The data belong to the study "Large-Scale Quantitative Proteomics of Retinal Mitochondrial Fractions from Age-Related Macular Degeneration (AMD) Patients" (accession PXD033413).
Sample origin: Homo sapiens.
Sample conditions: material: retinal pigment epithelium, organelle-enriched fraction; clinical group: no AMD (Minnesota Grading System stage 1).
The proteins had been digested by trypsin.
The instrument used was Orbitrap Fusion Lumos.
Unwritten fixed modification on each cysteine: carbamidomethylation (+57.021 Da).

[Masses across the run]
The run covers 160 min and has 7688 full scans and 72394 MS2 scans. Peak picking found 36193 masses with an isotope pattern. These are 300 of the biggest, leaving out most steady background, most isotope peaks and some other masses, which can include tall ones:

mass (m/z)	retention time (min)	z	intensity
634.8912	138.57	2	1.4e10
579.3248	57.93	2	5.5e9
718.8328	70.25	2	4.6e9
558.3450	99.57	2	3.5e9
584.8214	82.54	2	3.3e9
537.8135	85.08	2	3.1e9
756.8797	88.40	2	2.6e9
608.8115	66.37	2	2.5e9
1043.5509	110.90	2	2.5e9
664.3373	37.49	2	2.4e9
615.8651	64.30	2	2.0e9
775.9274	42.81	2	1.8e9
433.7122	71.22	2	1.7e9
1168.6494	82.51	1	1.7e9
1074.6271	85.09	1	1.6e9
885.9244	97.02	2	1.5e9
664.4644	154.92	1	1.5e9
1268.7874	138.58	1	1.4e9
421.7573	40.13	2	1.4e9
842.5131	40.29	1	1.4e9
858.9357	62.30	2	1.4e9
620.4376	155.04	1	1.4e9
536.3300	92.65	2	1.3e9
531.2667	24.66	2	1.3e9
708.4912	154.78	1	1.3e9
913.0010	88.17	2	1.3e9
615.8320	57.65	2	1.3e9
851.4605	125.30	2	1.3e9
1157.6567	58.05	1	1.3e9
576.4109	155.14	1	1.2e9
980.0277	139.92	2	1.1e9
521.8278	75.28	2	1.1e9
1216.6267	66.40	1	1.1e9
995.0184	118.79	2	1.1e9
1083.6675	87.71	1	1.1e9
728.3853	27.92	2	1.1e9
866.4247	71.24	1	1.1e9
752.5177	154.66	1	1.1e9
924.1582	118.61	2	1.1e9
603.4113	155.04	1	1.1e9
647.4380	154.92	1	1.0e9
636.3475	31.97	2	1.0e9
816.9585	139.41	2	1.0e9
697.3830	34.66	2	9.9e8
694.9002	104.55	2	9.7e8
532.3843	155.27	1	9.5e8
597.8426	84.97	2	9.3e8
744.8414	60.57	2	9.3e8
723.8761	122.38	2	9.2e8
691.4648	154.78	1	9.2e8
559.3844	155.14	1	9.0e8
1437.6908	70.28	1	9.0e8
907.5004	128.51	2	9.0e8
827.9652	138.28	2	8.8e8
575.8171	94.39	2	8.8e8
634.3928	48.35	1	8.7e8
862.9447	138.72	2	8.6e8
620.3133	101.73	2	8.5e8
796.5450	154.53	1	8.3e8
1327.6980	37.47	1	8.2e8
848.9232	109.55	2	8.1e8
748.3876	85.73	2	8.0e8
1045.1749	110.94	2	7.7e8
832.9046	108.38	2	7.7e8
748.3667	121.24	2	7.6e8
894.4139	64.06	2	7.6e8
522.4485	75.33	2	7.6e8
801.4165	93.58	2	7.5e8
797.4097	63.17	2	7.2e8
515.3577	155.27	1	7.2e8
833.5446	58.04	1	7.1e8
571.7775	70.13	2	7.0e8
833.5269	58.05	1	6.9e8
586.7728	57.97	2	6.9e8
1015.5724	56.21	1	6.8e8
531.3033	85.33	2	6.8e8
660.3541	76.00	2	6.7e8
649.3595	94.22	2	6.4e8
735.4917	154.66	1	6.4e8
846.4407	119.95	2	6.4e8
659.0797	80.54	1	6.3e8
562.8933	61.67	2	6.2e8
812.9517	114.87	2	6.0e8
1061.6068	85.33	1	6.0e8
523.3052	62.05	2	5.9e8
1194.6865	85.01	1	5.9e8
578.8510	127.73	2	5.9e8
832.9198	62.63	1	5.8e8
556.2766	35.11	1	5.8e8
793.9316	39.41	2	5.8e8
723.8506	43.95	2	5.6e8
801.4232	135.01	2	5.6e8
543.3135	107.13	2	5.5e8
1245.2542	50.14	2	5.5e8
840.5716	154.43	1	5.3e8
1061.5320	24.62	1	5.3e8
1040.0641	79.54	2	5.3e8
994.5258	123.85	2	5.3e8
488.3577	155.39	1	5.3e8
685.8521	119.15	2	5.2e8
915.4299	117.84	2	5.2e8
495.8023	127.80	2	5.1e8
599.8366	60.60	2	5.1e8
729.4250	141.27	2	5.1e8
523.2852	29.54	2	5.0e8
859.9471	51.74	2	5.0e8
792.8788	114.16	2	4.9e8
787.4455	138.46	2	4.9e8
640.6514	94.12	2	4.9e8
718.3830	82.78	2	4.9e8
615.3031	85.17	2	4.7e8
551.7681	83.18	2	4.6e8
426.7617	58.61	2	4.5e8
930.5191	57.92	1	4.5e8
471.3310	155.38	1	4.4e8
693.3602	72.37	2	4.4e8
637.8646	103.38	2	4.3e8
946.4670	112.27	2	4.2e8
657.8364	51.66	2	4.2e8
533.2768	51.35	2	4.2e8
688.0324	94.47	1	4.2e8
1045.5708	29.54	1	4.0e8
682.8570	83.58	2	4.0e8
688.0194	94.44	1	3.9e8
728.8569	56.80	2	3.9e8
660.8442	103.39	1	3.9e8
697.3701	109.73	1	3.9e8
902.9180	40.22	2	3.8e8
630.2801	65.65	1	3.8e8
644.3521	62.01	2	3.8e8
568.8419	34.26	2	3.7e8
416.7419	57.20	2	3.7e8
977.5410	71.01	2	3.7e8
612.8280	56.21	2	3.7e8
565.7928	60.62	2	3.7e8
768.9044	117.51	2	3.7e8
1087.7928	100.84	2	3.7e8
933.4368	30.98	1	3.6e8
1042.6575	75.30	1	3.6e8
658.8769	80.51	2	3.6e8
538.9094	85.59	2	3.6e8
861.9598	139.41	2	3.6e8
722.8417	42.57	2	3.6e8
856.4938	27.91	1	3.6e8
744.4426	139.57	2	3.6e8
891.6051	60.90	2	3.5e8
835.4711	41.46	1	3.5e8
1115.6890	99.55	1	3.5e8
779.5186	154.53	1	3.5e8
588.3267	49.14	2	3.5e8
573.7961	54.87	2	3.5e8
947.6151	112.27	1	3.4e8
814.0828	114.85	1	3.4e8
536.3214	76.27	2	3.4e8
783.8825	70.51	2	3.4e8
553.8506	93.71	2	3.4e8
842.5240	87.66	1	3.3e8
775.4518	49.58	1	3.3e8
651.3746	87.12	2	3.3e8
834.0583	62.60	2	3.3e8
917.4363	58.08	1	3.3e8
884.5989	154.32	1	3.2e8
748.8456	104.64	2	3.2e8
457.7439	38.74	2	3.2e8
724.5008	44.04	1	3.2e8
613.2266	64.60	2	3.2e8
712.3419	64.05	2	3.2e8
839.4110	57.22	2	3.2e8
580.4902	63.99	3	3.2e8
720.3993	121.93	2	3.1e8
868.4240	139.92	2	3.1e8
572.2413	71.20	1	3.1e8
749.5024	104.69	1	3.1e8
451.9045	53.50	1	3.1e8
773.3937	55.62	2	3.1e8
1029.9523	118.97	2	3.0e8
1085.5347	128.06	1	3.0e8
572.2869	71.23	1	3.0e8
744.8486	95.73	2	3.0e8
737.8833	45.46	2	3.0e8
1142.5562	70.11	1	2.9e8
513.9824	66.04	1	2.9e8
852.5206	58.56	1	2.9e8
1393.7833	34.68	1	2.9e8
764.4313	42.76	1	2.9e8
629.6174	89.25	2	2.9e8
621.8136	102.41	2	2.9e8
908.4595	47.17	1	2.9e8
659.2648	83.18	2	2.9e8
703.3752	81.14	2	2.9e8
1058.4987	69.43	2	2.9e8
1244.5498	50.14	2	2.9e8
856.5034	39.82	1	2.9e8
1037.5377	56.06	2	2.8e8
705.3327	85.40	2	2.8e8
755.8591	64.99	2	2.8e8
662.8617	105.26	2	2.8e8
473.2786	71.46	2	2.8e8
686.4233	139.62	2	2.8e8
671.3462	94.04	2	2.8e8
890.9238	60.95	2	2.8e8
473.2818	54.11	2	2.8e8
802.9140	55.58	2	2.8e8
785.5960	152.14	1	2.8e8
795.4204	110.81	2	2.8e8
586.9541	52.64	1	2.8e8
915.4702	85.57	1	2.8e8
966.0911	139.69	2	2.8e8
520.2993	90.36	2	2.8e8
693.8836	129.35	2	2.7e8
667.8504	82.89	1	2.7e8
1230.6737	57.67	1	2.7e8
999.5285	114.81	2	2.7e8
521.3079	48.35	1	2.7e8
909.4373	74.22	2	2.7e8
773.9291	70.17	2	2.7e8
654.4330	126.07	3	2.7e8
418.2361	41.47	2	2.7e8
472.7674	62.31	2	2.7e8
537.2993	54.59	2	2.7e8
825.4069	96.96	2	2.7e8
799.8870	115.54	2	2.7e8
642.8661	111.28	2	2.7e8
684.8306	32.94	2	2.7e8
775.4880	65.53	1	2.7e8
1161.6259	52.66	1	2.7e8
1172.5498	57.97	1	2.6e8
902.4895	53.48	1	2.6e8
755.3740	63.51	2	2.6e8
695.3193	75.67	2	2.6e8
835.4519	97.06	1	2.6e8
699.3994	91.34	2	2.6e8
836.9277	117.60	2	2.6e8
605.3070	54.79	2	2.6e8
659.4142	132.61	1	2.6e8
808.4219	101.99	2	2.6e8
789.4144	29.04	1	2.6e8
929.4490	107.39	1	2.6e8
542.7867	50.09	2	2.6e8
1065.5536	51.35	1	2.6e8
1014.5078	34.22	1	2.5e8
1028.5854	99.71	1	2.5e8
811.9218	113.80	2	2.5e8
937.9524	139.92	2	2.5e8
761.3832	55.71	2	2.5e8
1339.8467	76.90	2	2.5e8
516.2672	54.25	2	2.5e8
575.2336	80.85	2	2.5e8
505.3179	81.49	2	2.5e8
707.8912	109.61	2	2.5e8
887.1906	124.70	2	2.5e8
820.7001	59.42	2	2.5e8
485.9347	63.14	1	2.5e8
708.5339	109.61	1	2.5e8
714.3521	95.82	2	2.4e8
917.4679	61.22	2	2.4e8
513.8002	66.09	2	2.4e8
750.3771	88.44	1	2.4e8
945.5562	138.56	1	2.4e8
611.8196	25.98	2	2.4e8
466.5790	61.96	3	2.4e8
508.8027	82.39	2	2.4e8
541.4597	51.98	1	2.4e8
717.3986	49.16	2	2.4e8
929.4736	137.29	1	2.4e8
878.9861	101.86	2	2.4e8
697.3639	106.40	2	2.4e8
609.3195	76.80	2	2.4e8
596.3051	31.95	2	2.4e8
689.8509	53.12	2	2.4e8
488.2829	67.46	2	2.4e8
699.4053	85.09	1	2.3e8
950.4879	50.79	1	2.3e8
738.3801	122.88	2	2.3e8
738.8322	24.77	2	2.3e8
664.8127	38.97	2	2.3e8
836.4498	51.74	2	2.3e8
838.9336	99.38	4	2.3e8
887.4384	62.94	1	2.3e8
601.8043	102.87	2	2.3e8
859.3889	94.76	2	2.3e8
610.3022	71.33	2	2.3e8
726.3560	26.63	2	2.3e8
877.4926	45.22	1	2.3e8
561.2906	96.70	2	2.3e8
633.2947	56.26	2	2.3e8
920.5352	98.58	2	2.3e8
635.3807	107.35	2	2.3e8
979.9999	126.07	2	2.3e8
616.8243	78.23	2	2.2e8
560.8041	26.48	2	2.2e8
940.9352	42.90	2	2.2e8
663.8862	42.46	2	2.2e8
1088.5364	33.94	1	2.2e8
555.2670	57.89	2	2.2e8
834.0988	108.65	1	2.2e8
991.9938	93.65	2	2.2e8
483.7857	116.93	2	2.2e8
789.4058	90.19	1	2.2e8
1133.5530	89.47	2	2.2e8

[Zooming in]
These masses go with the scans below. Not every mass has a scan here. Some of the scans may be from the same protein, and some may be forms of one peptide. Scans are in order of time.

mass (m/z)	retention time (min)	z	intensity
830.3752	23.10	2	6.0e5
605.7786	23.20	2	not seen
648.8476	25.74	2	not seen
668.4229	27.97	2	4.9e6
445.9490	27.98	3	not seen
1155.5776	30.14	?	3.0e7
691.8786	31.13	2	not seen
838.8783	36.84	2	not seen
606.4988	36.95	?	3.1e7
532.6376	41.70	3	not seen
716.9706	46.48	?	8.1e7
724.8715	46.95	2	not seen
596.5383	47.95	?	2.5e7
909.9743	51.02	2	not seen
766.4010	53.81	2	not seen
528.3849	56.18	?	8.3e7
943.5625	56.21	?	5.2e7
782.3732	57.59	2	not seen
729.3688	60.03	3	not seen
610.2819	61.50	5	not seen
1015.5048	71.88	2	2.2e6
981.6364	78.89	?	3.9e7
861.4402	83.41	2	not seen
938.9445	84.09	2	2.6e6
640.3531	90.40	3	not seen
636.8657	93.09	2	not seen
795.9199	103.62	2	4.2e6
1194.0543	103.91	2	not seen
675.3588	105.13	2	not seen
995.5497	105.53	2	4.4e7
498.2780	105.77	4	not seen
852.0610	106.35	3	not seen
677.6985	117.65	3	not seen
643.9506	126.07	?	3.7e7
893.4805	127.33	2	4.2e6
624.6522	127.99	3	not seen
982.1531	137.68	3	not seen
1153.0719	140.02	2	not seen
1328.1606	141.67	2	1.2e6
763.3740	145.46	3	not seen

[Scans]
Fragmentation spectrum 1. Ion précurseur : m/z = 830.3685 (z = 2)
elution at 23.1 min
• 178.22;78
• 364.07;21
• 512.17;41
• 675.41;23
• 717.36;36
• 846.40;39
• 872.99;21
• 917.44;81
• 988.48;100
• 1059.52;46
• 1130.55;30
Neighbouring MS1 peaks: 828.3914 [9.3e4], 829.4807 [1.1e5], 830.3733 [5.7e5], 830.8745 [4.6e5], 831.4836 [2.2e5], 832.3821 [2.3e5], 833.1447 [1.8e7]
Fragment annotation:
  512.17 b7-H2O
  717.36 y9
  846.40 y10
  917.44 y11
  988.48 y12
  1059.52 y13
  1130.55 y14
Leading candidate: EGGGGGDAAAAEGGAGAAASR
Estimated confidence: 90%
Also possible: none found
Source protein: Kinase suppressor of Ras 1 (KSR1, Q8IVT5)

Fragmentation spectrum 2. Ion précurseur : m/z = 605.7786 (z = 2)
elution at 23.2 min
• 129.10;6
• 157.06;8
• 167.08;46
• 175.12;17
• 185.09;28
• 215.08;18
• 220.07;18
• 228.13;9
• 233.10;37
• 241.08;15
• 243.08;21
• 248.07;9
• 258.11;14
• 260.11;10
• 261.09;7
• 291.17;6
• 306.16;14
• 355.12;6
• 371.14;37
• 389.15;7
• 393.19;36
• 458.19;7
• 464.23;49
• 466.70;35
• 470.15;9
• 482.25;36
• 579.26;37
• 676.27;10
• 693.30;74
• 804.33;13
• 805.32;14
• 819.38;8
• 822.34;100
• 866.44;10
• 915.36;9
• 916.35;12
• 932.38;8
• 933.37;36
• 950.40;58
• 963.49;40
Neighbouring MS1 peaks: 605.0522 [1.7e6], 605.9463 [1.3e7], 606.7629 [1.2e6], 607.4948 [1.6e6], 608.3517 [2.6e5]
Fragment annotation:
  129.10 y1-H2O
  220.07 a2
  248.07 b2
  291.17 y3
  482.25 y9++
  866.44 y8
  963.49 y9
Leading candidate: CSPGYQQVGSK
Estimated confidence: 90%
Also possible: none found
Source protein: Protein disulfide isomerase CRELD1 (CRELD1, Q96HD1)
Apparently also in the isolation window: EMQENDASMR, 2+, precursor 605.74. Ions: y1 175.12, b2 261.09, y2 306.16, b3 389.15, y3 393.19, y4 464.23, y5 579.26, y6 693.30, y7 822.34, y8 950.40

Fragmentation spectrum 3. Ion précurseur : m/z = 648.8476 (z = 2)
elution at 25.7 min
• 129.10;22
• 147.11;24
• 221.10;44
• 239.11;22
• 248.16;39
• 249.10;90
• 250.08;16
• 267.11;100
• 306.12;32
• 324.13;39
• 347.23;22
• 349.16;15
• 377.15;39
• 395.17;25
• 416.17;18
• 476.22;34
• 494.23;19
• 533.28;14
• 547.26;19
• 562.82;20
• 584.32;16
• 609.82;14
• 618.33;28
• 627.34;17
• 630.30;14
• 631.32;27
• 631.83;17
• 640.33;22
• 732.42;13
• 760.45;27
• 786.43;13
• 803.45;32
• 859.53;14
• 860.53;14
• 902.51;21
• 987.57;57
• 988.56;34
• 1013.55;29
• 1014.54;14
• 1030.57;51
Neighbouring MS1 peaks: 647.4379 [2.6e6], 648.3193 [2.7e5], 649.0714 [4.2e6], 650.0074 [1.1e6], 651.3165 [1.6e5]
Fragment annotation:
  129.10 y1-H2O
  147.11 y1
  306.12 b3-H2O
  324.13 b3
  377.15 b4-H2O
  395.17 b4
  476.22 b9++
  494.23 b5
  640.33 precursor-NH3++
  786.43 y7-NH3
  803.45 y7
  902.51 y8
Leading candidate: GHEAVESLQAKK
Estimated confidence: 85%
Also possible: GEHAVESLQAKK (confidence 5%)
These differ by one swap of neighbours.
Source protein: Bridge-like lipid transfer protein family member 3A (BLTP3A, Q6BDS2)

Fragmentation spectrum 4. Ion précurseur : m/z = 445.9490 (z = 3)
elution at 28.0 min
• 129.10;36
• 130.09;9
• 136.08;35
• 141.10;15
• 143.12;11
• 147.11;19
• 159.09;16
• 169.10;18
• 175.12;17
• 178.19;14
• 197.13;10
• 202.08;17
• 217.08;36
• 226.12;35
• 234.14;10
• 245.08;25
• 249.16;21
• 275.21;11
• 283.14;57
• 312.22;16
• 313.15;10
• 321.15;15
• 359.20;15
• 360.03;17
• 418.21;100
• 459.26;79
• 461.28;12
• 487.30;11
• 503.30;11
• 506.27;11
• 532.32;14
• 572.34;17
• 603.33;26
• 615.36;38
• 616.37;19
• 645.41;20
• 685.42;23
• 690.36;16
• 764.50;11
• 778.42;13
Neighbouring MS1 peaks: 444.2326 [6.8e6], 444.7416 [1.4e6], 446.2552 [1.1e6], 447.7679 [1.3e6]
Fragment annotation:
  129.10 b2++
  130.09 y1-NH3
  147.11 y1
  234.14 y2
  313.15 int. PQS
  459.26 y4
  572.34 y5
  685.42 y6
  764.50 b7
Leading candidate: KKPTPVLLPQSK
Estimated confidence: 99%
Also possible: none found
Source protein: Translocation protein SEC63 homolog (SEC63, Q9UGP8)

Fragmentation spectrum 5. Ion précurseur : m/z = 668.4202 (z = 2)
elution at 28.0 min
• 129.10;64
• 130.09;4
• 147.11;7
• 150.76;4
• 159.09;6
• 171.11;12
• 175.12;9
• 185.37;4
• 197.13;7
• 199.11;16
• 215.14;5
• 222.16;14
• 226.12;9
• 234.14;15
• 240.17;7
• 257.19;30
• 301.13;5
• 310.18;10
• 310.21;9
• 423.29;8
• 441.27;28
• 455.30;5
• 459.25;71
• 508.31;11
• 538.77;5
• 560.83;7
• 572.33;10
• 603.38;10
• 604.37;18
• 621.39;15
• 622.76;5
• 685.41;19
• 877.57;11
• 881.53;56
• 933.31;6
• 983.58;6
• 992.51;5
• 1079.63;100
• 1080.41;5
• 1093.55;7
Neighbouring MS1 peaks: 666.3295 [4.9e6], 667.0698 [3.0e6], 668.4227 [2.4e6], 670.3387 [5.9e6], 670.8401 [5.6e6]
The same neutral mass as scan 4, in a different charge state and at about the same time. The peaks in common include that scan's y1, y2, y4, y5 and y6.
Fragment annotation:
  129.10 y1-H2O
  130.09 y1-NH3
  147.11 y1
  171.11 int. PT-CO
  197.13 int. PV
  199.11 int. PT
  226.12 int. PQ
  234.14 y2
  240.17 b2-NH3
  257.19 b2
  310.21 int. PVL
  423.29 int. PVLL
  441.27 y8++
  455.30 b4
  459.25 y4
  508.31 int. PTPVL
  572.33 y5
  604.37 y11++
  621.39 int. PTPVLL
  685.41 y6
  877.57 b8
  881.53 y8
  1079.63 y10
Leading candidate: KKPTPVLLPQSK
Estimated confidence: 99%
Also possible: none found
Source protein: Translocation protein SEC63 homolog (SEC63, Q9UGP8)

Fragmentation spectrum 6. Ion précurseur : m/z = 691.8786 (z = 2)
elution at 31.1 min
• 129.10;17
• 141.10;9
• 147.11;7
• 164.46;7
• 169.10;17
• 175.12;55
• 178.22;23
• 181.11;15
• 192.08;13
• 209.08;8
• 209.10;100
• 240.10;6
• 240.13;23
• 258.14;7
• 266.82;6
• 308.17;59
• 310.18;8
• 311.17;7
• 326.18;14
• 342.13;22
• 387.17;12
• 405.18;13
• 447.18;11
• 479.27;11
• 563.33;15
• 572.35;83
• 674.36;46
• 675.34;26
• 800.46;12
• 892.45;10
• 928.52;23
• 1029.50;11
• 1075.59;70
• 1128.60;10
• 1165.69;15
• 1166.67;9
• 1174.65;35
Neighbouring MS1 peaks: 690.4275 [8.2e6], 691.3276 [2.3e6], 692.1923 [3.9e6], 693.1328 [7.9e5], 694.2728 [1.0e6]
Fragment annotation:
  141.10 int. PA-CO
  169.10 int. PA
  175.12 y1
  181.11 a2
  209.10 b2
  308.17 b3
  572.35 y5
  800.46 y7
  928.52 y8
  1075.59 y9
  1174.65 y10
Leading candidate: AHVFQIDPATKR
Estimated confidence: 99%
Also possible: none found
Source protein: Homer protein homolog 3 (HOMER3, Q9NSC5)

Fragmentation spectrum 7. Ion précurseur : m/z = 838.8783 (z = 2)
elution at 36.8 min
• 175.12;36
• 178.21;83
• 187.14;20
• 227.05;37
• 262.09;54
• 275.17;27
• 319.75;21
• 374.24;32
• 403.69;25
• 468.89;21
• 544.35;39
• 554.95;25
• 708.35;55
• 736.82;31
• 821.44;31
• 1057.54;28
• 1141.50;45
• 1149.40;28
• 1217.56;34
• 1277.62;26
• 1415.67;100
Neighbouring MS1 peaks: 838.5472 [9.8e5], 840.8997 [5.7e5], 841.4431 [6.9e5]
Fragment annotation:
  262.09 b2
  275.17 y2
  374.24 y3
  544.35 y5
  708.35 y12++
  1057.54 y9
  1217.56 y10
  1415.67 y12
Leading candidate: TCPTCNDFHGLVQK
Estimated confidence: 90%
Also possible: none found
Source protein: Protein kinase C-binding protein NELL2 (NELL2, Q99435)

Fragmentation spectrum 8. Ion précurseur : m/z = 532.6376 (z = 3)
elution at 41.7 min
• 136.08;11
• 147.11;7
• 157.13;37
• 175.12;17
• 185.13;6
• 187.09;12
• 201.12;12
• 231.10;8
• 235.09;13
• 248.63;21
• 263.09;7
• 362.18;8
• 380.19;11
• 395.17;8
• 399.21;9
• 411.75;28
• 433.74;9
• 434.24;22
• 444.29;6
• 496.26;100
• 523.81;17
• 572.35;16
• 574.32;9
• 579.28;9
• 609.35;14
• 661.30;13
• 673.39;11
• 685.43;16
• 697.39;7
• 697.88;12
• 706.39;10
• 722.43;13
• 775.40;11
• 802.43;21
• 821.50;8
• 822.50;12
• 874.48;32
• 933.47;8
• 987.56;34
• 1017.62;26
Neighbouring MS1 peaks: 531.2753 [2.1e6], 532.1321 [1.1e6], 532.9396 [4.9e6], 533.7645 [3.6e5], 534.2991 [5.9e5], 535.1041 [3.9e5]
Fragment annotation:
  157.13 a2
  175.12 y1
  185.13 b2
  248.63 y4++
  395.17 int. QEH
  399.21 y3
  496.26 y4
  579.28 b5
  609.35 y5
  697.39 y12-H2O++
  697.88 y12-NH3++
  706.39 y12++
  722.43 y6
  775.40 b7
  821.50 y7
  874.48 b8
  987.56 b9
  1017.62 y9
Leading candidate: AIQEHPVVLLPSHR
Estimated confidence: 99%
Also possible: none found
Source protein: Dihydroxyacetone phosphate acyltransferase (GNPAT, O15228)
Apparently also in the isolation window: MMEVAAADVK, 2+, precursor 532.76. Ions: y1 147.11, b2 263.09, y6 574.32, y7 673.39, y8 802.43, y9 933.47

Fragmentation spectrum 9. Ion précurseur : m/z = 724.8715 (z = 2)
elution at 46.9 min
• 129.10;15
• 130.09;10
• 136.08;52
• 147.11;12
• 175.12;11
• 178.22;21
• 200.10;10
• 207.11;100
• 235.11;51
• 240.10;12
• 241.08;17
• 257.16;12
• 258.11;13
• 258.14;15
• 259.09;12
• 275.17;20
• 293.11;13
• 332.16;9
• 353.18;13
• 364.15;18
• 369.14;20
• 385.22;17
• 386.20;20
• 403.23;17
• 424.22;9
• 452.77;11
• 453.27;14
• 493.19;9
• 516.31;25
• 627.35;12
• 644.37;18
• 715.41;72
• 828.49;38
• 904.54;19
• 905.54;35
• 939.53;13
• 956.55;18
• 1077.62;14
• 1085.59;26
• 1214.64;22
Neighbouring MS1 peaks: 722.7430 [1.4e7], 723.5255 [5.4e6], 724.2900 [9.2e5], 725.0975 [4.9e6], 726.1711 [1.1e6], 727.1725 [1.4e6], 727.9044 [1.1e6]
Fragment annotation:
  129.10 y1-H2O
  130.09 y1-NH3
  136.08 imm. Y
  147.11 y1
  200.10 int. AQ
  207.11 a2
  235.11 b2
  240.10 int. EQ-H2O
  241.08 int. EE-H2O
  257.16 y2-H2O
  258.11 int. EQ
  258.14 y2-NH3
  259.09 int. EE
  275.17 y2
  293.11 int. YE
  364.15 b3
  385.22 y3-H2O
  386.20 y3-NH3
  403.23 y3
  493.19 b4
  516.31 y4
  627.35 y5-NH3
  644.37 y5
  715.41 y6
  828.49 y7
  939.53 y8-NH3
  956.55 y8
  1085.59 y9
  1214.64 y10
Leading candidate: AYEEQLAQLQQK
Estimated confidence: 99%
Also possible: none found
Source protein: Golgin subfamily A member 4 (GOLGA4, Q13439)

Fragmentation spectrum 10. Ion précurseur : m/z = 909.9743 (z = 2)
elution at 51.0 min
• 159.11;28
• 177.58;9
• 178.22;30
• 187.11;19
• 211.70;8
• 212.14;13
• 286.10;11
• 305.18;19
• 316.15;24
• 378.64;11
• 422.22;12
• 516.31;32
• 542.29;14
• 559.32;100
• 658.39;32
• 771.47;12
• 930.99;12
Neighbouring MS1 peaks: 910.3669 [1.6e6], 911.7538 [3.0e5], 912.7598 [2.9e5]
Fragment annotation:
  159.11 a2
  187.11 b2
  305.18 y3
  316.15 b3
  542.29 y5-NH3
  559.32 y5
  658.39 y6
  771.47 y7
Leading candidate: SVESSQSETLIVPR[Deamidated]SAK
Estimated confidence: 40%
Also possible: none found
Source protein: Golgin subfamily A member 4 (GOLGA4, Q13439), if the peptide is right

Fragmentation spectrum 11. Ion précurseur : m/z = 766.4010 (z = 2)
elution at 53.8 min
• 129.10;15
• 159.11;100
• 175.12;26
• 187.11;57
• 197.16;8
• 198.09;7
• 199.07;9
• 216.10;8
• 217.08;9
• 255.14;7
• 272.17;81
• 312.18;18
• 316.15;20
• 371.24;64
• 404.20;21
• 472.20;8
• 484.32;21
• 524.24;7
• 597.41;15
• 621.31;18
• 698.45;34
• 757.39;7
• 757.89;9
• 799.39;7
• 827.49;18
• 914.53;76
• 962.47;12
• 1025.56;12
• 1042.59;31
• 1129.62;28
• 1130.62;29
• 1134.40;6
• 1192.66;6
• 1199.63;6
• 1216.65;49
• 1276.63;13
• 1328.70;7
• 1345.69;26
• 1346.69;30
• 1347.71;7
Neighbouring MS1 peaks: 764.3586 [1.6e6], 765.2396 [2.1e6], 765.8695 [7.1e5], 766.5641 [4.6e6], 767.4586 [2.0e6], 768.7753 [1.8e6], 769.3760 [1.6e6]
Fragment annotation:
  159.11 a2
  175.12 y1
  187.11 b2
  198.09 int. SQ-H2O
  199.07 int. ES-H2O
  216.10 int. SQ
  217.08 int. ES
  255.14 y2-NH3
  272.17 y2
  316.15 b3
  371.24 y3
  472.20 b5-H2O
  484.32 y4
  597.41 y5
  698.45 y6
  757.39 precursor-H2O++
  757.89 precursor-NH3++
  827.49 y7
  914.53 y8
  1025.56 y9-NH3
  1042.59 y9
  1129.62 y10
  1130.62 y10 13C
  1199.63 y11-NH3
  1216.65 y11
  1345.69 y12
  1346.69 y12 13C
Leading candidate: SVESSQSETLIVPR
Estimated confidence: 99%
Also possible: none found
Source protein: Golgin subfamily A member 4 (GOLGA4, Q13439)

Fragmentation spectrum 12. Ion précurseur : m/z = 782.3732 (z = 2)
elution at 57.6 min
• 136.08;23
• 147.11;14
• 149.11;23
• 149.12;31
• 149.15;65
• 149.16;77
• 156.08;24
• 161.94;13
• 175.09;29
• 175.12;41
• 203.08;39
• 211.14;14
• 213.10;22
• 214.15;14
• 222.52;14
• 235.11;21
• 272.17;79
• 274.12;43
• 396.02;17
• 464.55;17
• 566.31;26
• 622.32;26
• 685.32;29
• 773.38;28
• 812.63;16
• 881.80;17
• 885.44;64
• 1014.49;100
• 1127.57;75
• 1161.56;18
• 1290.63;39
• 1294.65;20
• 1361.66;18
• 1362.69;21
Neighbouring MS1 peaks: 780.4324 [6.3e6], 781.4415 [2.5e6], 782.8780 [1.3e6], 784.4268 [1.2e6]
Fragment annotation:
  136.08 imm. Y
  175.09 a2
  175.12 y1
  203.08 b2
  235.11 int. AY
  274.12 b3
  685.32 y5
  885.44 y7
  1014.49 y8
  1127.57 y9
  1290.63 y10
  1361.66 y11
Leading candidate: AMAYLESINCVHR
Estimated confidence: 99%
Also possible: none found
Source protein: Protein-tyrosine kinase 2-beta (PTK2B, Q14289)

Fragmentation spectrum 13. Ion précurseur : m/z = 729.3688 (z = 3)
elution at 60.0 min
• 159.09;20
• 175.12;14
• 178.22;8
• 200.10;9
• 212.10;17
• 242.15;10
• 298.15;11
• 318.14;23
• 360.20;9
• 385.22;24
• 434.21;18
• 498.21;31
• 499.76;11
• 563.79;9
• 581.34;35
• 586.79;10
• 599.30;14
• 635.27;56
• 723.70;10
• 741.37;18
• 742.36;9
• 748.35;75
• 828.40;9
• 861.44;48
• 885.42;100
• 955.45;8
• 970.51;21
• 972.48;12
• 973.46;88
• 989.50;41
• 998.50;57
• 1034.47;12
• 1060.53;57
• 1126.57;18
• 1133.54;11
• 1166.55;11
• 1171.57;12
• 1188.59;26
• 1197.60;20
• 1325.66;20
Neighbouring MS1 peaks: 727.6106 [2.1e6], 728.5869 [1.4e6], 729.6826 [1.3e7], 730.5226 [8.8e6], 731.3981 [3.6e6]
Fragment annotation:
  175.12 y1
  200.10 int. QA
  242.15 int. LQ
  318.14 y4++
  385.22 b3
  434.21 b8-H2O++
  498.21 y3
  499.76 b9++
  563.79 b10++
  581.34 b5
  599.30 b11++
  635.27 y4
  723.70 precursor-NH3+++
  741.37 b6
  748.35 y5
  828.40 b7
  861.44 y6
  885.42 b8
  970.51 a9
  972.48 y7-NH3
  989.50 y7
  998.50 b9
  1060.53 y8
  1126.57 b10
  1171.57 y9-NH3
  1188.59 y9
  1197.60 b11
  1325.66 b12
Leading candidate: RVEPVCSGLQAQILHCYR
Estimated confidence: 99%
Also possible: none found
Source protein: MICOS complex subunit MIC25 (CHCHD6, Q9BRQ6)

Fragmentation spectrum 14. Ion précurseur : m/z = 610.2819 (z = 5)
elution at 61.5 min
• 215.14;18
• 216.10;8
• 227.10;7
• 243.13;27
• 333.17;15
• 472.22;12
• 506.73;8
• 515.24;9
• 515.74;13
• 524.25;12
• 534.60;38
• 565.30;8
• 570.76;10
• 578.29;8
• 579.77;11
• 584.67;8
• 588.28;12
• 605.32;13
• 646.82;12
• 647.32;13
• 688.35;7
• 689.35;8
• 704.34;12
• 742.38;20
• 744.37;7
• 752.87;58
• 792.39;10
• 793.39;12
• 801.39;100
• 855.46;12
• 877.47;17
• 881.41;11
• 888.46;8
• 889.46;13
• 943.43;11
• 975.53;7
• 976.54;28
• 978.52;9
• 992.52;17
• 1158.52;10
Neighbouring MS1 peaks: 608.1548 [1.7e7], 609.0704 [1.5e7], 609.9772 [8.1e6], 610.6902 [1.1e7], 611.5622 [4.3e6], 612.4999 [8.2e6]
Fragment annotation:
  215.14 int. TL
  216.10 int. SQ
  227.10 int. PE
  243.13 int. EI
  534.60 y13+++
  565.30 y9++
  570.76 b11-H2O++
  578.29 int. PETLH
  579.77 b11++
  584.67 y24^5
  605.32 y5
  646.82 y10++
  647.32 y10++ 13C
  704.34 y11++
  742.38 y6
  752.87 y12++
  792.39 y13-H2O++
  793.39 b8
  801.39 y13++
  855.46 y7
  881.41 y14++
  992.52 y8
  1158.52 b11
Leading candidate: GAPETLHSMFSQCPPDYHHIHTEISR
Estimated confidence: 90%
Also possible: none found
Source protein: Endoplasmic reticulum transmembrane helix translocase (ATP13A1, Q9HD20)

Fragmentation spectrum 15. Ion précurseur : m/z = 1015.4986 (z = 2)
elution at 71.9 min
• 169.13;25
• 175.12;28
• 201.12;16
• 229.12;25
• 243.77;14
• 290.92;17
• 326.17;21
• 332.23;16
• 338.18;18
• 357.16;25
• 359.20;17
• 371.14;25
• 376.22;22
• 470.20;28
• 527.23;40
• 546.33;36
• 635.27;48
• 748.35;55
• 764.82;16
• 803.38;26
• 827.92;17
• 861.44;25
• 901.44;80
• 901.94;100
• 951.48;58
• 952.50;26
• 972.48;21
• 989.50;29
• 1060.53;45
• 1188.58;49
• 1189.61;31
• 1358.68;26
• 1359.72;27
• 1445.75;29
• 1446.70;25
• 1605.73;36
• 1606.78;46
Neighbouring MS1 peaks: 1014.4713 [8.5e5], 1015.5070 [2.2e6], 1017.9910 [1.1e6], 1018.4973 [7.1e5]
Against scan 13, the neutral mass is about 156.10 Da lighter. The peaks in common include scan 13's y1, y4, y5, y6, y7, y8 and y9. Shifted by that mass: that scan's b3 to 229.12 (b2 here).
Fragment annotation:
  175.12 y1
  201.12 a2
  229.12 b2
  326.17 b3
  338.18 y2
  357.16 int. PVC
  635.27 y4
  748.35 y5
  803.38 y13++
  861.44 y6
  901.44 y15++
  901.94 y15++ 13C
  972.48 y7-NH3
  989.50 y7
  1060.53 y8
  1188.58 y9
  1358.68 y11
Leading candidate: VEPVCSGLQAQILHCYR
Estimated confidence: 99%
Also possible: none found
Source protein: MICOS complex subunit MIC25 (CHCHD6, Q9BRQ6)

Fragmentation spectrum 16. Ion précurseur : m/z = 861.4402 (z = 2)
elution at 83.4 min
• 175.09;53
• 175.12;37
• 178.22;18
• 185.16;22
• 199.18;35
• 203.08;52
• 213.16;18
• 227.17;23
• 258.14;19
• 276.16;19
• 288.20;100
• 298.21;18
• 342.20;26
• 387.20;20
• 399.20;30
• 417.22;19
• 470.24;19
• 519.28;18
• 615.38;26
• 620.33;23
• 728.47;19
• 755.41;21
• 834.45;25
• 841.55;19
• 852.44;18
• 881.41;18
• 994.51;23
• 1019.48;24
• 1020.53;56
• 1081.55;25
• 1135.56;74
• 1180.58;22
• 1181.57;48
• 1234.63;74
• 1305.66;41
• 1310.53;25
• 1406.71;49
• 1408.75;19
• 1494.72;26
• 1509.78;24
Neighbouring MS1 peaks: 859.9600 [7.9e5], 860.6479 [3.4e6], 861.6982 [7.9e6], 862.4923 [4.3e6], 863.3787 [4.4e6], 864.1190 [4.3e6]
Fragment annotation:
  175.09 a2
  203.08 b2
  258.14 y2-H2O
  276.16 y2
  399.20 b4-H2O
  417.22 b4
  470.24 b5-H2O
  519.28 y4
  620.33 y5
  834.45 y7
  852.44 precursor-H2O++
  1020.53 y8
  1135.56 y9
  1234.63 y10
  1305.66 y11
  1406.71 y12
Leading candidate: AMLTAVDWTLTKDEK
Estimated confidence: 99%
Also possible: none found
Source protein: Endoplasmic reticulum transmembrane helix translocase (ATP13A1, Q9HD20)

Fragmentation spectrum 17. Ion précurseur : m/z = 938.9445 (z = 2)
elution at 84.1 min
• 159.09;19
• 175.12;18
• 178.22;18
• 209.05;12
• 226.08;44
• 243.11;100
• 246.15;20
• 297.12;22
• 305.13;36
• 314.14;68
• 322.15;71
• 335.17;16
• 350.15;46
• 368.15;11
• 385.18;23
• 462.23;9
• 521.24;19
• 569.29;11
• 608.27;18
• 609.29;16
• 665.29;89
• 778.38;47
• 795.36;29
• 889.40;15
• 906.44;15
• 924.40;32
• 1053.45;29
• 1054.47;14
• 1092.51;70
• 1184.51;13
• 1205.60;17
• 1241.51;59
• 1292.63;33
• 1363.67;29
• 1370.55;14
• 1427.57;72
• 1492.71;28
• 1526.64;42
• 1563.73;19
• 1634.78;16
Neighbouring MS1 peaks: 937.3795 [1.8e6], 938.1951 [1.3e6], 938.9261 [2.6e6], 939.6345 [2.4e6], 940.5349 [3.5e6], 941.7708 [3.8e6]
Fragment annotation:
  159.09 imm. W
  226.08 b2-NH3
  243.11 b2
  297.12 b3-NH3
  314.14 b3
  335.17 y3
  368.15 b4-NH3
  385.18 b4
  521.24 y5
  608.27 y6
  665.29 y7
  778.38 y8
  889.40 y9-NH3
  906.44 y9
  1092.51 y10
  1205.60 y11
  1292.63 y12
  1363.67 y13
  1492.71 y14
  1563.73 y15
  1634.78 y16
Leading candidate: NQAAEASIWQIGSGEGMK
Estimated confidence: 99%
Also possible: none found
Source protein: Kinase suppressor of Ras 1 (KSR1, Q8IVT5)

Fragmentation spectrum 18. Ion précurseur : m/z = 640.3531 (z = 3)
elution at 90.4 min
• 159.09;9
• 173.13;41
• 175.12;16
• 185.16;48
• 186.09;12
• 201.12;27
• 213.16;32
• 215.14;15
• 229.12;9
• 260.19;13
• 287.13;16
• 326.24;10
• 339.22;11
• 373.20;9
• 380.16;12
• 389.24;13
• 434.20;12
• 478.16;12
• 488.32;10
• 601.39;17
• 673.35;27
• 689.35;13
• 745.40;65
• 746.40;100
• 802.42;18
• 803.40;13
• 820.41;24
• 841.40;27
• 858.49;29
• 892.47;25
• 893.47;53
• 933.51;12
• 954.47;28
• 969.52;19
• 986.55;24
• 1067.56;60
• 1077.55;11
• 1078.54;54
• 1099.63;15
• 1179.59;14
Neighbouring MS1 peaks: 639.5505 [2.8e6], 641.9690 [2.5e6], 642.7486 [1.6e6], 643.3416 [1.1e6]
Fragment annotation:
  173.13 a2
  201.12 b2
  260.19 y2
  389.24 y3
  488.32 y4
  601.39 y5
  673.35 b6
  802.42 b7-H2O
  803.40 b7-NH3
  820.41 b7
  858.49 y7
  933.51 b8
  969.52 y8-NH3
  986.55 y8
  1099.63 y9
Leading candidate: SLKENTFLQEQLVELK
Estimated confidence: 99%
Also possible: none found
Source protein: Golgin subfamily A member 4 (GOLGA4, Q13439)

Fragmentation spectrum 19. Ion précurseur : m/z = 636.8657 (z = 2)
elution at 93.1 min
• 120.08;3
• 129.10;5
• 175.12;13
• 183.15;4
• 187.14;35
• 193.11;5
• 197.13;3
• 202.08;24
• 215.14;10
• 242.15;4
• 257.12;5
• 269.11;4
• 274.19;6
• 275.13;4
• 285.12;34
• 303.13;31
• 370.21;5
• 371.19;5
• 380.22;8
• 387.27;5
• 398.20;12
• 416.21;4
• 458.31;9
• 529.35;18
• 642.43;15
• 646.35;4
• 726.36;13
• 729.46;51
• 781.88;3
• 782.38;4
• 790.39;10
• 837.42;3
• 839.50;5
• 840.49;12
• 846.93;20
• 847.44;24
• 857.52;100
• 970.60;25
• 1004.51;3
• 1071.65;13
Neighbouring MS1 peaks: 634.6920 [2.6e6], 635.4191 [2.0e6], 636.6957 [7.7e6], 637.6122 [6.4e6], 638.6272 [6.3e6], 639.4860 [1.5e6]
Fragment annotation:
  175.12 y1
  187.14 int. TL-CO
  197.13 int. TL-H2O
  202.08 b2
  215.14 int. TL
  275.13 a3
  285.12 b3-H2O
  303.13 b3
  398.20 b4-H2O
  416.21 b4
  839.50 y8-H2O
  840.49 y8-NH3
  857.52 y8
  970.60 y9
  1071.65 y10
Leading candidate: NSTLPKAIVSSR
Estimated confidence: 90%
Also possible: none found
Source protein: Intermembrane lipid transfer protein VPS13C (VPS13C, Q709C8)

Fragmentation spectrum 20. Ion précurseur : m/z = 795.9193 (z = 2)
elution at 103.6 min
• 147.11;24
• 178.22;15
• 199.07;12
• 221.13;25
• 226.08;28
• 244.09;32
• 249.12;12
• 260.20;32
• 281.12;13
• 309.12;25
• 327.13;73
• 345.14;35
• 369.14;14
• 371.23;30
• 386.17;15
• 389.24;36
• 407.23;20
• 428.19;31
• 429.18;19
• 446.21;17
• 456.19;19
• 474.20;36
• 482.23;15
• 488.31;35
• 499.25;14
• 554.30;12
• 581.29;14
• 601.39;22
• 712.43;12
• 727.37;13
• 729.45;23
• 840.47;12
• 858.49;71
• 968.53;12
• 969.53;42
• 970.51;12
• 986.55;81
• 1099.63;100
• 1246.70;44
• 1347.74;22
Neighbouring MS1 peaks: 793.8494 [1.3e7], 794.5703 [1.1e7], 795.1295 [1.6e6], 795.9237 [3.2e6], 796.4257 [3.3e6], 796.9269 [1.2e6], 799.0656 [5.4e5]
Compared with scan 18, the neutral mass is about 328.21 Da lighter. The peaks in common include that scan's y2, y3, y4, y5, y7, y8 and y9. Moved by the same mass: scan 18's b6 to 345.14 (b3 here).
Fragment annotation:
  147.11 y1
  221.13 int. TF-CO
  226.08 b2-H2O
  244.09 b2
  249.12 int. TF
  260.20 y2
  327.13 b3-H2O
  345.14 b3
  371.23 y3-H2O
  386.17 int. QEQ
  389.24 y3
  474.20 b4-H2O
  488.31 y4
  601.39 y5
  712.43 y6-NH3
  729.45 y6
  840.47 y7-H2O
  858.49 y7
  968.53 y8-H2O
  969.53 y8-NH3
  986.55 y8
  1099.63 y9
  1246.70 y10
  1347.74 y11
Leading candidate: ENTFLQEQLVELK
Estimated confidence: 99%
Also possible: none found
Source protein: Golgin subfamily A member 4 (GOLGA4, Q13439)

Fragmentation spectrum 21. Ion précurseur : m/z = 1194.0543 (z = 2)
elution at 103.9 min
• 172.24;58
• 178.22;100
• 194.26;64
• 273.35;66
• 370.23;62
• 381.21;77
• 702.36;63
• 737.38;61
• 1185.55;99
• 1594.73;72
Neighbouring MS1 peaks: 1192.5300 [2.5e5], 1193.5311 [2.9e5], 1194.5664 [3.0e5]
Fragment annotation:
  381.21 y3
  737.38 y6
  1185.55 precursor-NH3++
Leading candidate: QYDEEKCELLDQVQDLSFK
Estimated confidence: 60%
Also possible: none found
Source protein: Golgin subfamily A member 4 (GOLGA4, Q13439), if the peptide is right

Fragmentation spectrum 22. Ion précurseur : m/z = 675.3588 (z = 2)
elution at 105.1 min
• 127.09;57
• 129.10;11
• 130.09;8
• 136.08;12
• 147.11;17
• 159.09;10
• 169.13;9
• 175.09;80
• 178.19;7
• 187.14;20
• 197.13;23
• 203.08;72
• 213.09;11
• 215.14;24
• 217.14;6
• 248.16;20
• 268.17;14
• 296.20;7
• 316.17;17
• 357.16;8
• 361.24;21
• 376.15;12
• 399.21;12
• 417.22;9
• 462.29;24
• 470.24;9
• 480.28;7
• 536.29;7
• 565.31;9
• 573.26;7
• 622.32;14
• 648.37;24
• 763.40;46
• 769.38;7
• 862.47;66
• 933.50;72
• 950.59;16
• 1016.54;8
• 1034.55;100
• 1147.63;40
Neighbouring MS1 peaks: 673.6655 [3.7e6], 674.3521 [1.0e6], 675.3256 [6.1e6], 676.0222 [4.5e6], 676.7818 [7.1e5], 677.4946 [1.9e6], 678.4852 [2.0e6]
Compared with scan 16, this peptide measures about 372.16 Da lighter. Shared peaks include that scan's b2 and b4. Shifted by that mass: scan 16's y4 to 147.11 (y1 here), y5 to 248.16 (y2 here), y7 to 462.29 (y4 here), y8 to 648.37 (y5 here), y9 to 763.40 (y6 here).
Fragment annotation:
  129.10 y1-H2O
  130.09 y1-NH3
  147.11 y1
  159.09 imm. W
  175.09 a2
  187.14 int. LT-CO
  197.13 int. LT-H2O
  203.08 b2
  215.14 int. LT
  248.16 y2
  316.17 b3
  361.24 y3
  399.21 b4-H2O
  417.22 b4
  462.29 y4
  470.24 b5-H2O
  565.31 y10-H2O++
  648.37 y5
  763.40 y6
  862.47 y7
  933.50 y8
  1016.54 y9-H2O
  1034.55 y9
  1147.63 y10
Leading candidate: AMLTAVDWTLTK
Estimated confidence: 99%
Also possible: none found
Source protein: Endoplasmic reticulum transmembrane helix translocase (ATP13A1, Q9HD20)

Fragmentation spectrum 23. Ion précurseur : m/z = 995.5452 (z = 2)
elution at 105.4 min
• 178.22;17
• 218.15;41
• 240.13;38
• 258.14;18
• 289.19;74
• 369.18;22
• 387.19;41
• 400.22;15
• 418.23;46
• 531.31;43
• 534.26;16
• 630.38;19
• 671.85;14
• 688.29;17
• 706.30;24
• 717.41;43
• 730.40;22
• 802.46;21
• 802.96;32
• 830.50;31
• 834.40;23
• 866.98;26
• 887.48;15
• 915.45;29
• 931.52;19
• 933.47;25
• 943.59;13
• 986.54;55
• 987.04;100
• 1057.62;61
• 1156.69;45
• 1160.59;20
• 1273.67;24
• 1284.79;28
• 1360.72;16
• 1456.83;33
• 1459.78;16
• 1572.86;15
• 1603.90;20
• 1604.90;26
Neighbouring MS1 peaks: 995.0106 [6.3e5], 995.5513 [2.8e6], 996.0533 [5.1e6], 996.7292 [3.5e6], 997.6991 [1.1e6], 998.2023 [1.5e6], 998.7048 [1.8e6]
Fragment annotation:
  218.15 y2
  240.13 b2-H2O
  258.14 b2
  289.19 y3
  369.18 b3-H2O
  387.19 b3
  400.22 y4-H2O
  418.23 y4
  531.31 y5
  534.26 b4
  630.38 y6
  671.85 b12-H2O++
  688.29 b6-H2O
  706.30 b6
  717.41 y7
  730.40 b13++
  802.46 y15++
  802.96 y15++ 13C
  830.50 y8
  834.40 b7
  866.98 y16++
  915.45 b8-H2O
  933.47 b8
  943.59 y9
  986.54 precursor-H2O++
  987.04 precursor-NH3++
  1057.62 y10
  1156.69 y11
  1160.59 b10
  1273.67 b11
  1284.79 y12
  1360.72 b12
  1456.83 y14
  1459.78 b13
  1572.86 b14
  1603.90 y15
  1604.90 y15 13C
Leading candidate: EKEFGDKVNLLSVLEAAK
Estimated confidence: 99%
Also possible: none found
Source protein: Peroxiredoxin-like 2A (PRXL2A, Q9BRX8)

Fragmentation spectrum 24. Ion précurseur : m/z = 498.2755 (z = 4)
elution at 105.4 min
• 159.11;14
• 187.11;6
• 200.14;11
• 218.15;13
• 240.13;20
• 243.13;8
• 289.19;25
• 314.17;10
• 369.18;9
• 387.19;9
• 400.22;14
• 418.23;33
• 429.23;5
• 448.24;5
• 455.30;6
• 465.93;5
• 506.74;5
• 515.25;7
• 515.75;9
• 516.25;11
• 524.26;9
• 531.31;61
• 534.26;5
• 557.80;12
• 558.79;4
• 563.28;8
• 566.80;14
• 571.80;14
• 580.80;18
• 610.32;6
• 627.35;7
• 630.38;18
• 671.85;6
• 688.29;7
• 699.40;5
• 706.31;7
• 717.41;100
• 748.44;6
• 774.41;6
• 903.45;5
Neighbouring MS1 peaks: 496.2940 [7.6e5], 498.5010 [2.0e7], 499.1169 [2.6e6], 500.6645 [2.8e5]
Same neutral mass as scan 23, in a different charge state and at about the same time. Recurring here: that scan's b4, b6, y2, y3, y4, y5, y6 and y7.
Fragment annotation:
  159.11 int. SV-CO
  187.11 int. SV
  200.14 y2-H2O
  218.15 y2
  240.13 b2-H2O
  243.13 int. LE
  289.19 y3
  314.17 int. LEA
  369.18 b3-H2O
  387.19 b3
  400.22 y4-H2O
  418.23 y4
  429.23 int. SVLE
  455.30 int. KVNL
  515.25 b9-H2O++
  515.75 b9-NH3++
  516.25 b4-H2O
  524.26 b9++
  531.31 y5
  534.26 b4
  571.80 b10-H2O++
  580.80 b10++
  630.38 y6
  671.85 b12-H2O++
  688.29 b6-H2O
  699.40 y7-H2O
  706.31 b6
  717.41 y7
Leading candidate: EKEFGDKVNLLSVLEAAK
Estimated confidence: 99%
Also possible: none found
Source protein: Peroxiredoxin-like 2A (PRXL2A, Q9BRX8)

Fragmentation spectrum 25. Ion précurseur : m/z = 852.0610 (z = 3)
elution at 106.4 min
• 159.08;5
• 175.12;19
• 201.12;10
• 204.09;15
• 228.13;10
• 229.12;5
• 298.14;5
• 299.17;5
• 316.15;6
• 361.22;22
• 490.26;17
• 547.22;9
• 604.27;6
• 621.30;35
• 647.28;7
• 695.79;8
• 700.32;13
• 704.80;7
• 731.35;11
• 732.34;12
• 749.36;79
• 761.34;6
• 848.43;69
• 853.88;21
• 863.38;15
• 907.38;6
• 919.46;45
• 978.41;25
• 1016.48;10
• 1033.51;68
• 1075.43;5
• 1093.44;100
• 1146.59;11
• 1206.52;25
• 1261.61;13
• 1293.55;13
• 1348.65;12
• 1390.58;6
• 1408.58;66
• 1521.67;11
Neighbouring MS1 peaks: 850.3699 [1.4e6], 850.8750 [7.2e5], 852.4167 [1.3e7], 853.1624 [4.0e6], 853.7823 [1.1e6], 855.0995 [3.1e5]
Fragment annotation:
  159.08 a2
  175.12 y1
  201.12 int. LS
  228.13 int. LN
  229.12 int. DL
  298.14 int. DLS-H2O
  299.17 int. LNA
  316.15 int. DLS
  361.22 y3
  490.26 y4
  547.22 b9++
  621.30 y5
  647.28 b11++
  695.79 b12-H2O++
  700.32 b6
  704.80 b12++
  731.35 y6-H2O
  732.34 y6-NH3
  749.36 y6
  761.34 b13++
  848.43 y7
  853.88 b15++
  863.38 b7
  919.46 y8
  978.41 b8
  1016.48 y9-NH3
  1033.51 y9
  1075.43 b9-H2O
  1093.44 b9
  1146.59 y10
  1206.52 b10
  1261.61 y11
  1293.55 b11
  1348.65 y12
  1390.58 b12-H2O
  1408.58 b12
  1521.67 b13
Leading candidate: DALRDEYDDLSDLNAVQMESVR
Estimated confidence: 99%
Also possible: none found
Source protein: Membrane-associated progesterone receptor component 2 (PGRMC2, O15173)

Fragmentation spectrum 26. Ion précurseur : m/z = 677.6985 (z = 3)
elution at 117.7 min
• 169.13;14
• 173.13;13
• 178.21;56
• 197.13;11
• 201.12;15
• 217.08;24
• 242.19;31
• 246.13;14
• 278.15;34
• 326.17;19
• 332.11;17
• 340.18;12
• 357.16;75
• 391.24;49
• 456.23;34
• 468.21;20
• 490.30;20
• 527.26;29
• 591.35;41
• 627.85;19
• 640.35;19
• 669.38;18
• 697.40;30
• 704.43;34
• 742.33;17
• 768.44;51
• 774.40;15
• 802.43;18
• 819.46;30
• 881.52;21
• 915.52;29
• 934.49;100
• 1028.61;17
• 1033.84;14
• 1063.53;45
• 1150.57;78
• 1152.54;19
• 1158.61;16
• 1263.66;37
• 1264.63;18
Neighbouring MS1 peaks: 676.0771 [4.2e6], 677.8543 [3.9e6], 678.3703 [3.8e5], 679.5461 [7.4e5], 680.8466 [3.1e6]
Fragment annotation:
  173.13 int. LS-CO
  201.12 int. LS
  217.08 int. SE
  242.19 b2
  278.15 y2
  332.11 int. SED
  357.16 int. PMQ
  391.24 y3
  456.23 int. PMQV
  490.30 y4
  527.26 int. PMQVA
  591.35 y5
  640.35 int. PMQVAL
  697.40 b6
  704.43 y6
  768.44 b7
  802.43 y7-NH3
  819.46 y7
  881.52 b8
  934.49 y8
  1063.53 y9
  1150.57 y10
Leading candidate: LKPMQVALSEDDLTVLMK
Estimated confidence: 99%
Also possible: none found
Source protein: Intermembrane lipid transfer protein VPS13C (VPS13C, Q709C8)

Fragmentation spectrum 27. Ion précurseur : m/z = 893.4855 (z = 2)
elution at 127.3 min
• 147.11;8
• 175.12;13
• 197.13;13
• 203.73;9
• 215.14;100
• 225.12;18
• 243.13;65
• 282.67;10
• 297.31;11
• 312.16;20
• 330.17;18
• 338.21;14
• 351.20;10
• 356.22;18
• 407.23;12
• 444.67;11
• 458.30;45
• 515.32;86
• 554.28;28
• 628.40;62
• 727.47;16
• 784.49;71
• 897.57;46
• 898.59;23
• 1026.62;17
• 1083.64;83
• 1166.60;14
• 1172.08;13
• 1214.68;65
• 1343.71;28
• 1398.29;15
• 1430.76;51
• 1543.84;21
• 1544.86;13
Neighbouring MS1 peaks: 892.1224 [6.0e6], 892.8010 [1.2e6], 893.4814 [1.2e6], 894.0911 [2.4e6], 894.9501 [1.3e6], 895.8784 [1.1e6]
Fragment annotation:
  147.11 y1
  215.14 a2
  225.12 b2-H2O
  243.13 b2
  312.16 int. ISE-H2O
  330.17 int. ISE
  338.21 b3-H2O
  356.22 b3
  458.30 y4
  515.32 y5
  554.28 b5-H2O
  628.40 y6
  727.47 y7
  784.49 y8
  897.57 y9
  1026.62 y10
  1083.64 y11
  1214.68 y12
  1343.71 y13
  1430.76 y14
  1543.84 y15
Leading candidate: EIISEMGELGVLGPTIK
Estimated confidence: 99%
Also possible: none found
Source protein: Glutaryl-CoA dehydrogenase, mitochondrial (GCDH, Q92947)

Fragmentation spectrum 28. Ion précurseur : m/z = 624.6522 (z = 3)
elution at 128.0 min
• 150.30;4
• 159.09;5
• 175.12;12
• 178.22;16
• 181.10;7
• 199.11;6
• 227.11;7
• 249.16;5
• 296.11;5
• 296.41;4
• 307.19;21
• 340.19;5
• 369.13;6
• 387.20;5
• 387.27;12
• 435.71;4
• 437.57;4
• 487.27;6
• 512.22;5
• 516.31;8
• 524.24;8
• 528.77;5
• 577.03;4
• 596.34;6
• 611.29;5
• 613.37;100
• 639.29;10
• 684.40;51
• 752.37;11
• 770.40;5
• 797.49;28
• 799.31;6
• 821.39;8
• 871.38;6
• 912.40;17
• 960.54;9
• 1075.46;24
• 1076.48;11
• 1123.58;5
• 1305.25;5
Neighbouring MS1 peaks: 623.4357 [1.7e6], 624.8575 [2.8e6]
Fragment annotation:
  159.09 imm. W
  175.12 y1
  227.11 b4++
  307.19 y5++
  340.19 int. PEI
  387.27 y3
  516.31 y4
  596.34 y5-NH3
  611.29 a5
  613.37 y5
  639.29 b5
  684.40 y6
  752.37 b6
  797.49 y7
  912.40 b7
  960.54 y8
  1075.46 b8
Leading candidate: LSHDWLCYLAPEIVR
Estimated confidence: 99%
Also possible: none found
Source protein: Kinase suppressor of Ras 1 (KSR1, Q8IVT5)

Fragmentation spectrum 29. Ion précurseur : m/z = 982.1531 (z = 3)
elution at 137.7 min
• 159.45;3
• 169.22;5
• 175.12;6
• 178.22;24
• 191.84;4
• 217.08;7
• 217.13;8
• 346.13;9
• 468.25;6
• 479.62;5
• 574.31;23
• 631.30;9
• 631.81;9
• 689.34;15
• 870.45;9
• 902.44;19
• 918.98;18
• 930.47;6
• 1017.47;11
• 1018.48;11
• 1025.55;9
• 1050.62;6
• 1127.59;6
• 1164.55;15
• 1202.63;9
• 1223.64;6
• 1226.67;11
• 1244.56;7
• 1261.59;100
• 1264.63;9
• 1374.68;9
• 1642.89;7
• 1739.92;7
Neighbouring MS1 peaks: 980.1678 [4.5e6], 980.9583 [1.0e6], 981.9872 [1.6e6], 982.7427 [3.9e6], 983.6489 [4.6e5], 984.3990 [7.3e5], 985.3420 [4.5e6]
Fragment annotation:
  175.12 y1
  217.08 int. SE
  346.13 int. SEE
  468.25 int. PELQ
  574.31 y5
  631.30 y11++
  689.34 y6
  902.44 y8
  1017.47 y9
  1018.48 y9 13C
  1025.55 b9
  1164.55 y10
  1244.56 y11-NH3
  1261.59 y11
  1374.68 y12
Leading candidate: GQKPELQMLTVSEELPFDNVDGGVWR
Estimated confidence: 90%
Also possible: none found
Source protein: Alpha-mannosidase 2x (MAN2A2, P49641)

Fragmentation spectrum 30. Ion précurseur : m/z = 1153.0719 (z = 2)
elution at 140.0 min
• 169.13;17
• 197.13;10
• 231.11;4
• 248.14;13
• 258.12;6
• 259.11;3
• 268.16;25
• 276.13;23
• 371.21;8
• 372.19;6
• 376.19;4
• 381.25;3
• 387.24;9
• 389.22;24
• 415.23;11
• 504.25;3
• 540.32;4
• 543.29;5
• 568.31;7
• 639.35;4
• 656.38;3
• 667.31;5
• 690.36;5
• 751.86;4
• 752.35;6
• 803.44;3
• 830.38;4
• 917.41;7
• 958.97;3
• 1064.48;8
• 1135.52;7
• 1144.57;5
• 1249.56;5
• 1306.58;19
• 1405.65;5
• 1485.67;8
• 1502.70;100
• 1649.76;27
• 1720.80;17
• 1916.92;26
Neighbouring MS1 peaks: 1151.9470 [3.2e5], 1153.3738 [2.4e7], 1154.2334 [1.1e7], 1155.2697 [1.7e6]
Fragment annotation:
  169.13 int. PV-CO
  197.13 int. PV
  248.14 a2
  258.12 b2-H2O
  259.11 b2-NH3
  268.16 int. PVA
  276.13 b2
  371.21 b3-H2O
  372.19 b3-NH3
  376.19 y3
  381.25 int. LPVA
  389.22 b3
  415.23 int. PVAF
  504.25 y4
  568.31 b5-NH3
  639.35 b6-NH3
  656.38 b6
  667.31 y5
  751.86 y13++
  752.35 y13++ 13C
  803.44 b7
  830.38 y6
  917.41 y7
  958.97 y17++
  1064.48 y8
  1135.52 y9
  1144.57 precursor-NH3++
  1249.56 y10
  1306.58 y11
  1405.65 y12
  1485.67 y13-NH3
  1502.70 y13
  1649.76 y14
  1720.80 y15
  1916.92 y17
Leading candidate: QFLPVAFPVGNAFSYYQSNR
Estimated confidence: 99%
Also possible: none found
Source protein: Endoplasmic reticulum transmembrane helix translocase (ATP13A1, Q9HD20)

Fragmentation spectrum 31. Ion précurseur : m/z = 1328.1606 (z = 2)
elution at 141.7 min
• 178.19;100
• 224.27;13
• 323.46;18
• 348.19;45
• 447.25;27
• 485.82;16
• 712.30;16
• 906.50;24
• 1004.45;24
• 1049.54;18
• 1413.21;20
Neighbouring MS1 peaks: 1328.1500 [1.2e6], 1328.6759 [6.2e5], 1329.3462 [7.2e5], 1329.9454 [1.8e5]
Fragment annotation:
  348.19 y4
  447.25 y5
  906.50 y10
  1004.45 b10
Leading candidate: AWNGGFSGNLEGEGFILGGVFVVGSGK
Estimated confidence: 60%
Also possible: none found
Source protein: Peroxiredoxin-like 2A (PRXL2A, Q9BRX8), if the peptide is right

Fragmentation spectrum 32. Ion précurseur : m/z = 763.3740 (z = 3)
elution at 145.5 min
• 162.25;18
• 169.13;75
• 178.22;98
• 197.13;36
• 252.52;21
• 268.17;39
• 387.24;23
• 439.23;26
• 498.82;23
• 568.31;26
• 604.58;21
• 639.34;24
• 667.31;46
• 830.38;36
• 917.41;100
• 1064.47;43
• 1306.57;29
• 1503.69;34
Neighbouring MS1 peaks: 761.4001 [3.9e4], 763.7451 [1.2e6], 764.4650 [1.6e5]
Relative to scan 30, the neutral mass is about 17.03 Da lighter. Shared peaks include that scan's y5, y6, y7, y8 and y11. Moved by the same mass: scan 30's b6 to 639.34.
Fragment annotation:
  268.17 int. PVA
  439.23 int. PVGNA
  568.31 b5
  639.34 b6
  667.31 y5
  830.38 y6
  917.41 y7
  1064.47 y8
  1306.57 y11
Leading candidate: [Gln->pyro-Glu]-QFLPVAFPVGNAFSYYQSNR
Estimated confidence: 90%
Also possible: none found
Source protein: Endoplasmic reticulum transmembrane helix translocase (ATP13A1, Q9HD20)

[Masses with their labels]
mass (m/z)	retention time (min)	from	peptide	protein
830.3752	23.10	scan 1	EGGGGGDAAAAEGGAGAAASR	KSR1
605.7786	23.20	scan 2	CSPGYQQVGSK	CRELD1
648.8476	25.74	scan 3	GHEAVESLQAKK	BLTP3A
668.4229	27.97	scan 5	KKPTPVLLPQSK	SEC63
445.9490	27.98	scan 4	KKPTPVLLPQSK	SEC63
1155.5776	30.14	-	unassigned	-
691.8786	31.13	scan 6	AHVFQIDPATKR	HOMER3
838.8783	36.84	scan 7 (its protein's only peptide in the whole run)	TCPTCNDFHGLVQK	NELL2 (rests on one peptide)
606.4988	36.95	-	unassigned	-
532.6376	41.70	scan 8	AIQEHPVVLLPSHR	GNPAT
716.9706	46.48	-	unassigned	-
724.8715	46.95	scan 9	AYEEQLAQLQQK	GOLGA4
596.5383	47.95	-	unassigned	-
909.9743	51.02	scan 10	SVESSQSETLIVPR[Deamidated]SAK (only a guess)	GOLGA4, if the peptide is right
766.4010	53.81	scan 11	SVESSQSETLIVPR	GOLGA4
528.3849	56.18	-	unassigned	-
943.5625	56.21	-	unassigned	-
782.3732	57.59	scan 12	AMAYLESINCVHR	PTK2B
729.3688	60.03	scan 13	RVEPVCSGLQAQILHCYR	CHCHD6
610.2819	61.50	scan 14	GAPETLHSMFSQCPPDYHHIHTEISR	ATP13A1
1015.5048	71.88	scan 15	VEPVCSGLQAQILHCYR	CHCHD6
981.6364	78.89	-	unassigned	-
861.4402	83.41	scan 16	AMLTAVDWTLTKDEK	ATP13A1
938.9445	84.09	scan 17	NQAAEASIWQIGSGEGMK	KSR1
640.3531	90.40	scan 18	SLKENTFLQEQLVELK	GOLGA4
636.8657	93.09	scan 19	NSTLPKAIVSSR	VPS13C
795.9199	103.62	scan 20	ENTFLQEQLVELK	GOLGA4
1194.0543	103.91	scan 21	QYDEEKCELLDQVQDLSFK (uncertain)	GOLGA4, if the peptide is right
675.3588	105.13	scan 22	AMLTAVDWTLTK	ATP13A1
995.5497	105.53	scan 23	EKEFGDKVNLLSVLEAAK	PRXL2A
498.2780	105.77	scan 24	EKEFGDKVNLLSVLEAAK	PRXL2A
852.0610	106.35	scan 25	DALRDEYDDLSDLNAVQMESVR	PGRMC2
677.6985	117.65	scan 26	LKPMQVALSEDDLTVLMK	VPS13C
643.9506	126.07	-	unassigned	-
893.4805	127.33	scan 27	EIISEMGELGVLGPTIK	GCDH
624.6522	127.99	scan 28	LSHDWLCYLAPEIVR	KSR1
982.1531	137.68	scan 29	GQKPELQMLTVSEELPFDNVDGGVWR	MAN2A2
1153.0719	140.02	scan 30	QFLPVAFPVGNAFSYYQSNR	ATP13A1
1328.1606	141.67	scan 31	AWNGGFSGNLEGEGFILGGVFVVGSGK (uncertain)	PRXL2A, if the peptide is right
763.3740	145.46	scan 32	[Gln->pyro-Glu]-QFLPVAFPVGNAFSYYQSNR	ATP13A1

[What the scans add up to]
- Scans 1, 17 and 28: 3 peptides of Kinase suppressor of Ras 1 (KSR1, Q8IVT5). These scans cover residues 16-36, 771-785 and 823-840 of its 923 residues.
- Scans 9, 11, 18 and 20: 4 peptides of Golgin subfamily A member 4 (GOLGA4, Q13439). These scans cover residues 816-827, 1146-1161 and 1697-1710 of its 2230 residues. Scans 10 and 21 may belong here too.
- Scans 13 and 15: 2 peptides of MICOS complex subunit MIC25 (CHCHD6, Q9BRQ6). These scans cover residues 192-209 of its 235 residues.
- Scans 14, 16, 22, 30 and 32: 4 peptides of Endoplasmic reticulum transmembrane helix translocase (ATP13A1, Q9HD20). These scans cover residues 188-207, 593-607 and 655-680 of its 1204 residues.
- Scans 19 and 26: 2 peptides of Intermembrane lipid transfer protein VPS13C (VPS13C, Q709C8). These scans cover residues 1066-1077 and 1863-1880 of its 3753 residues.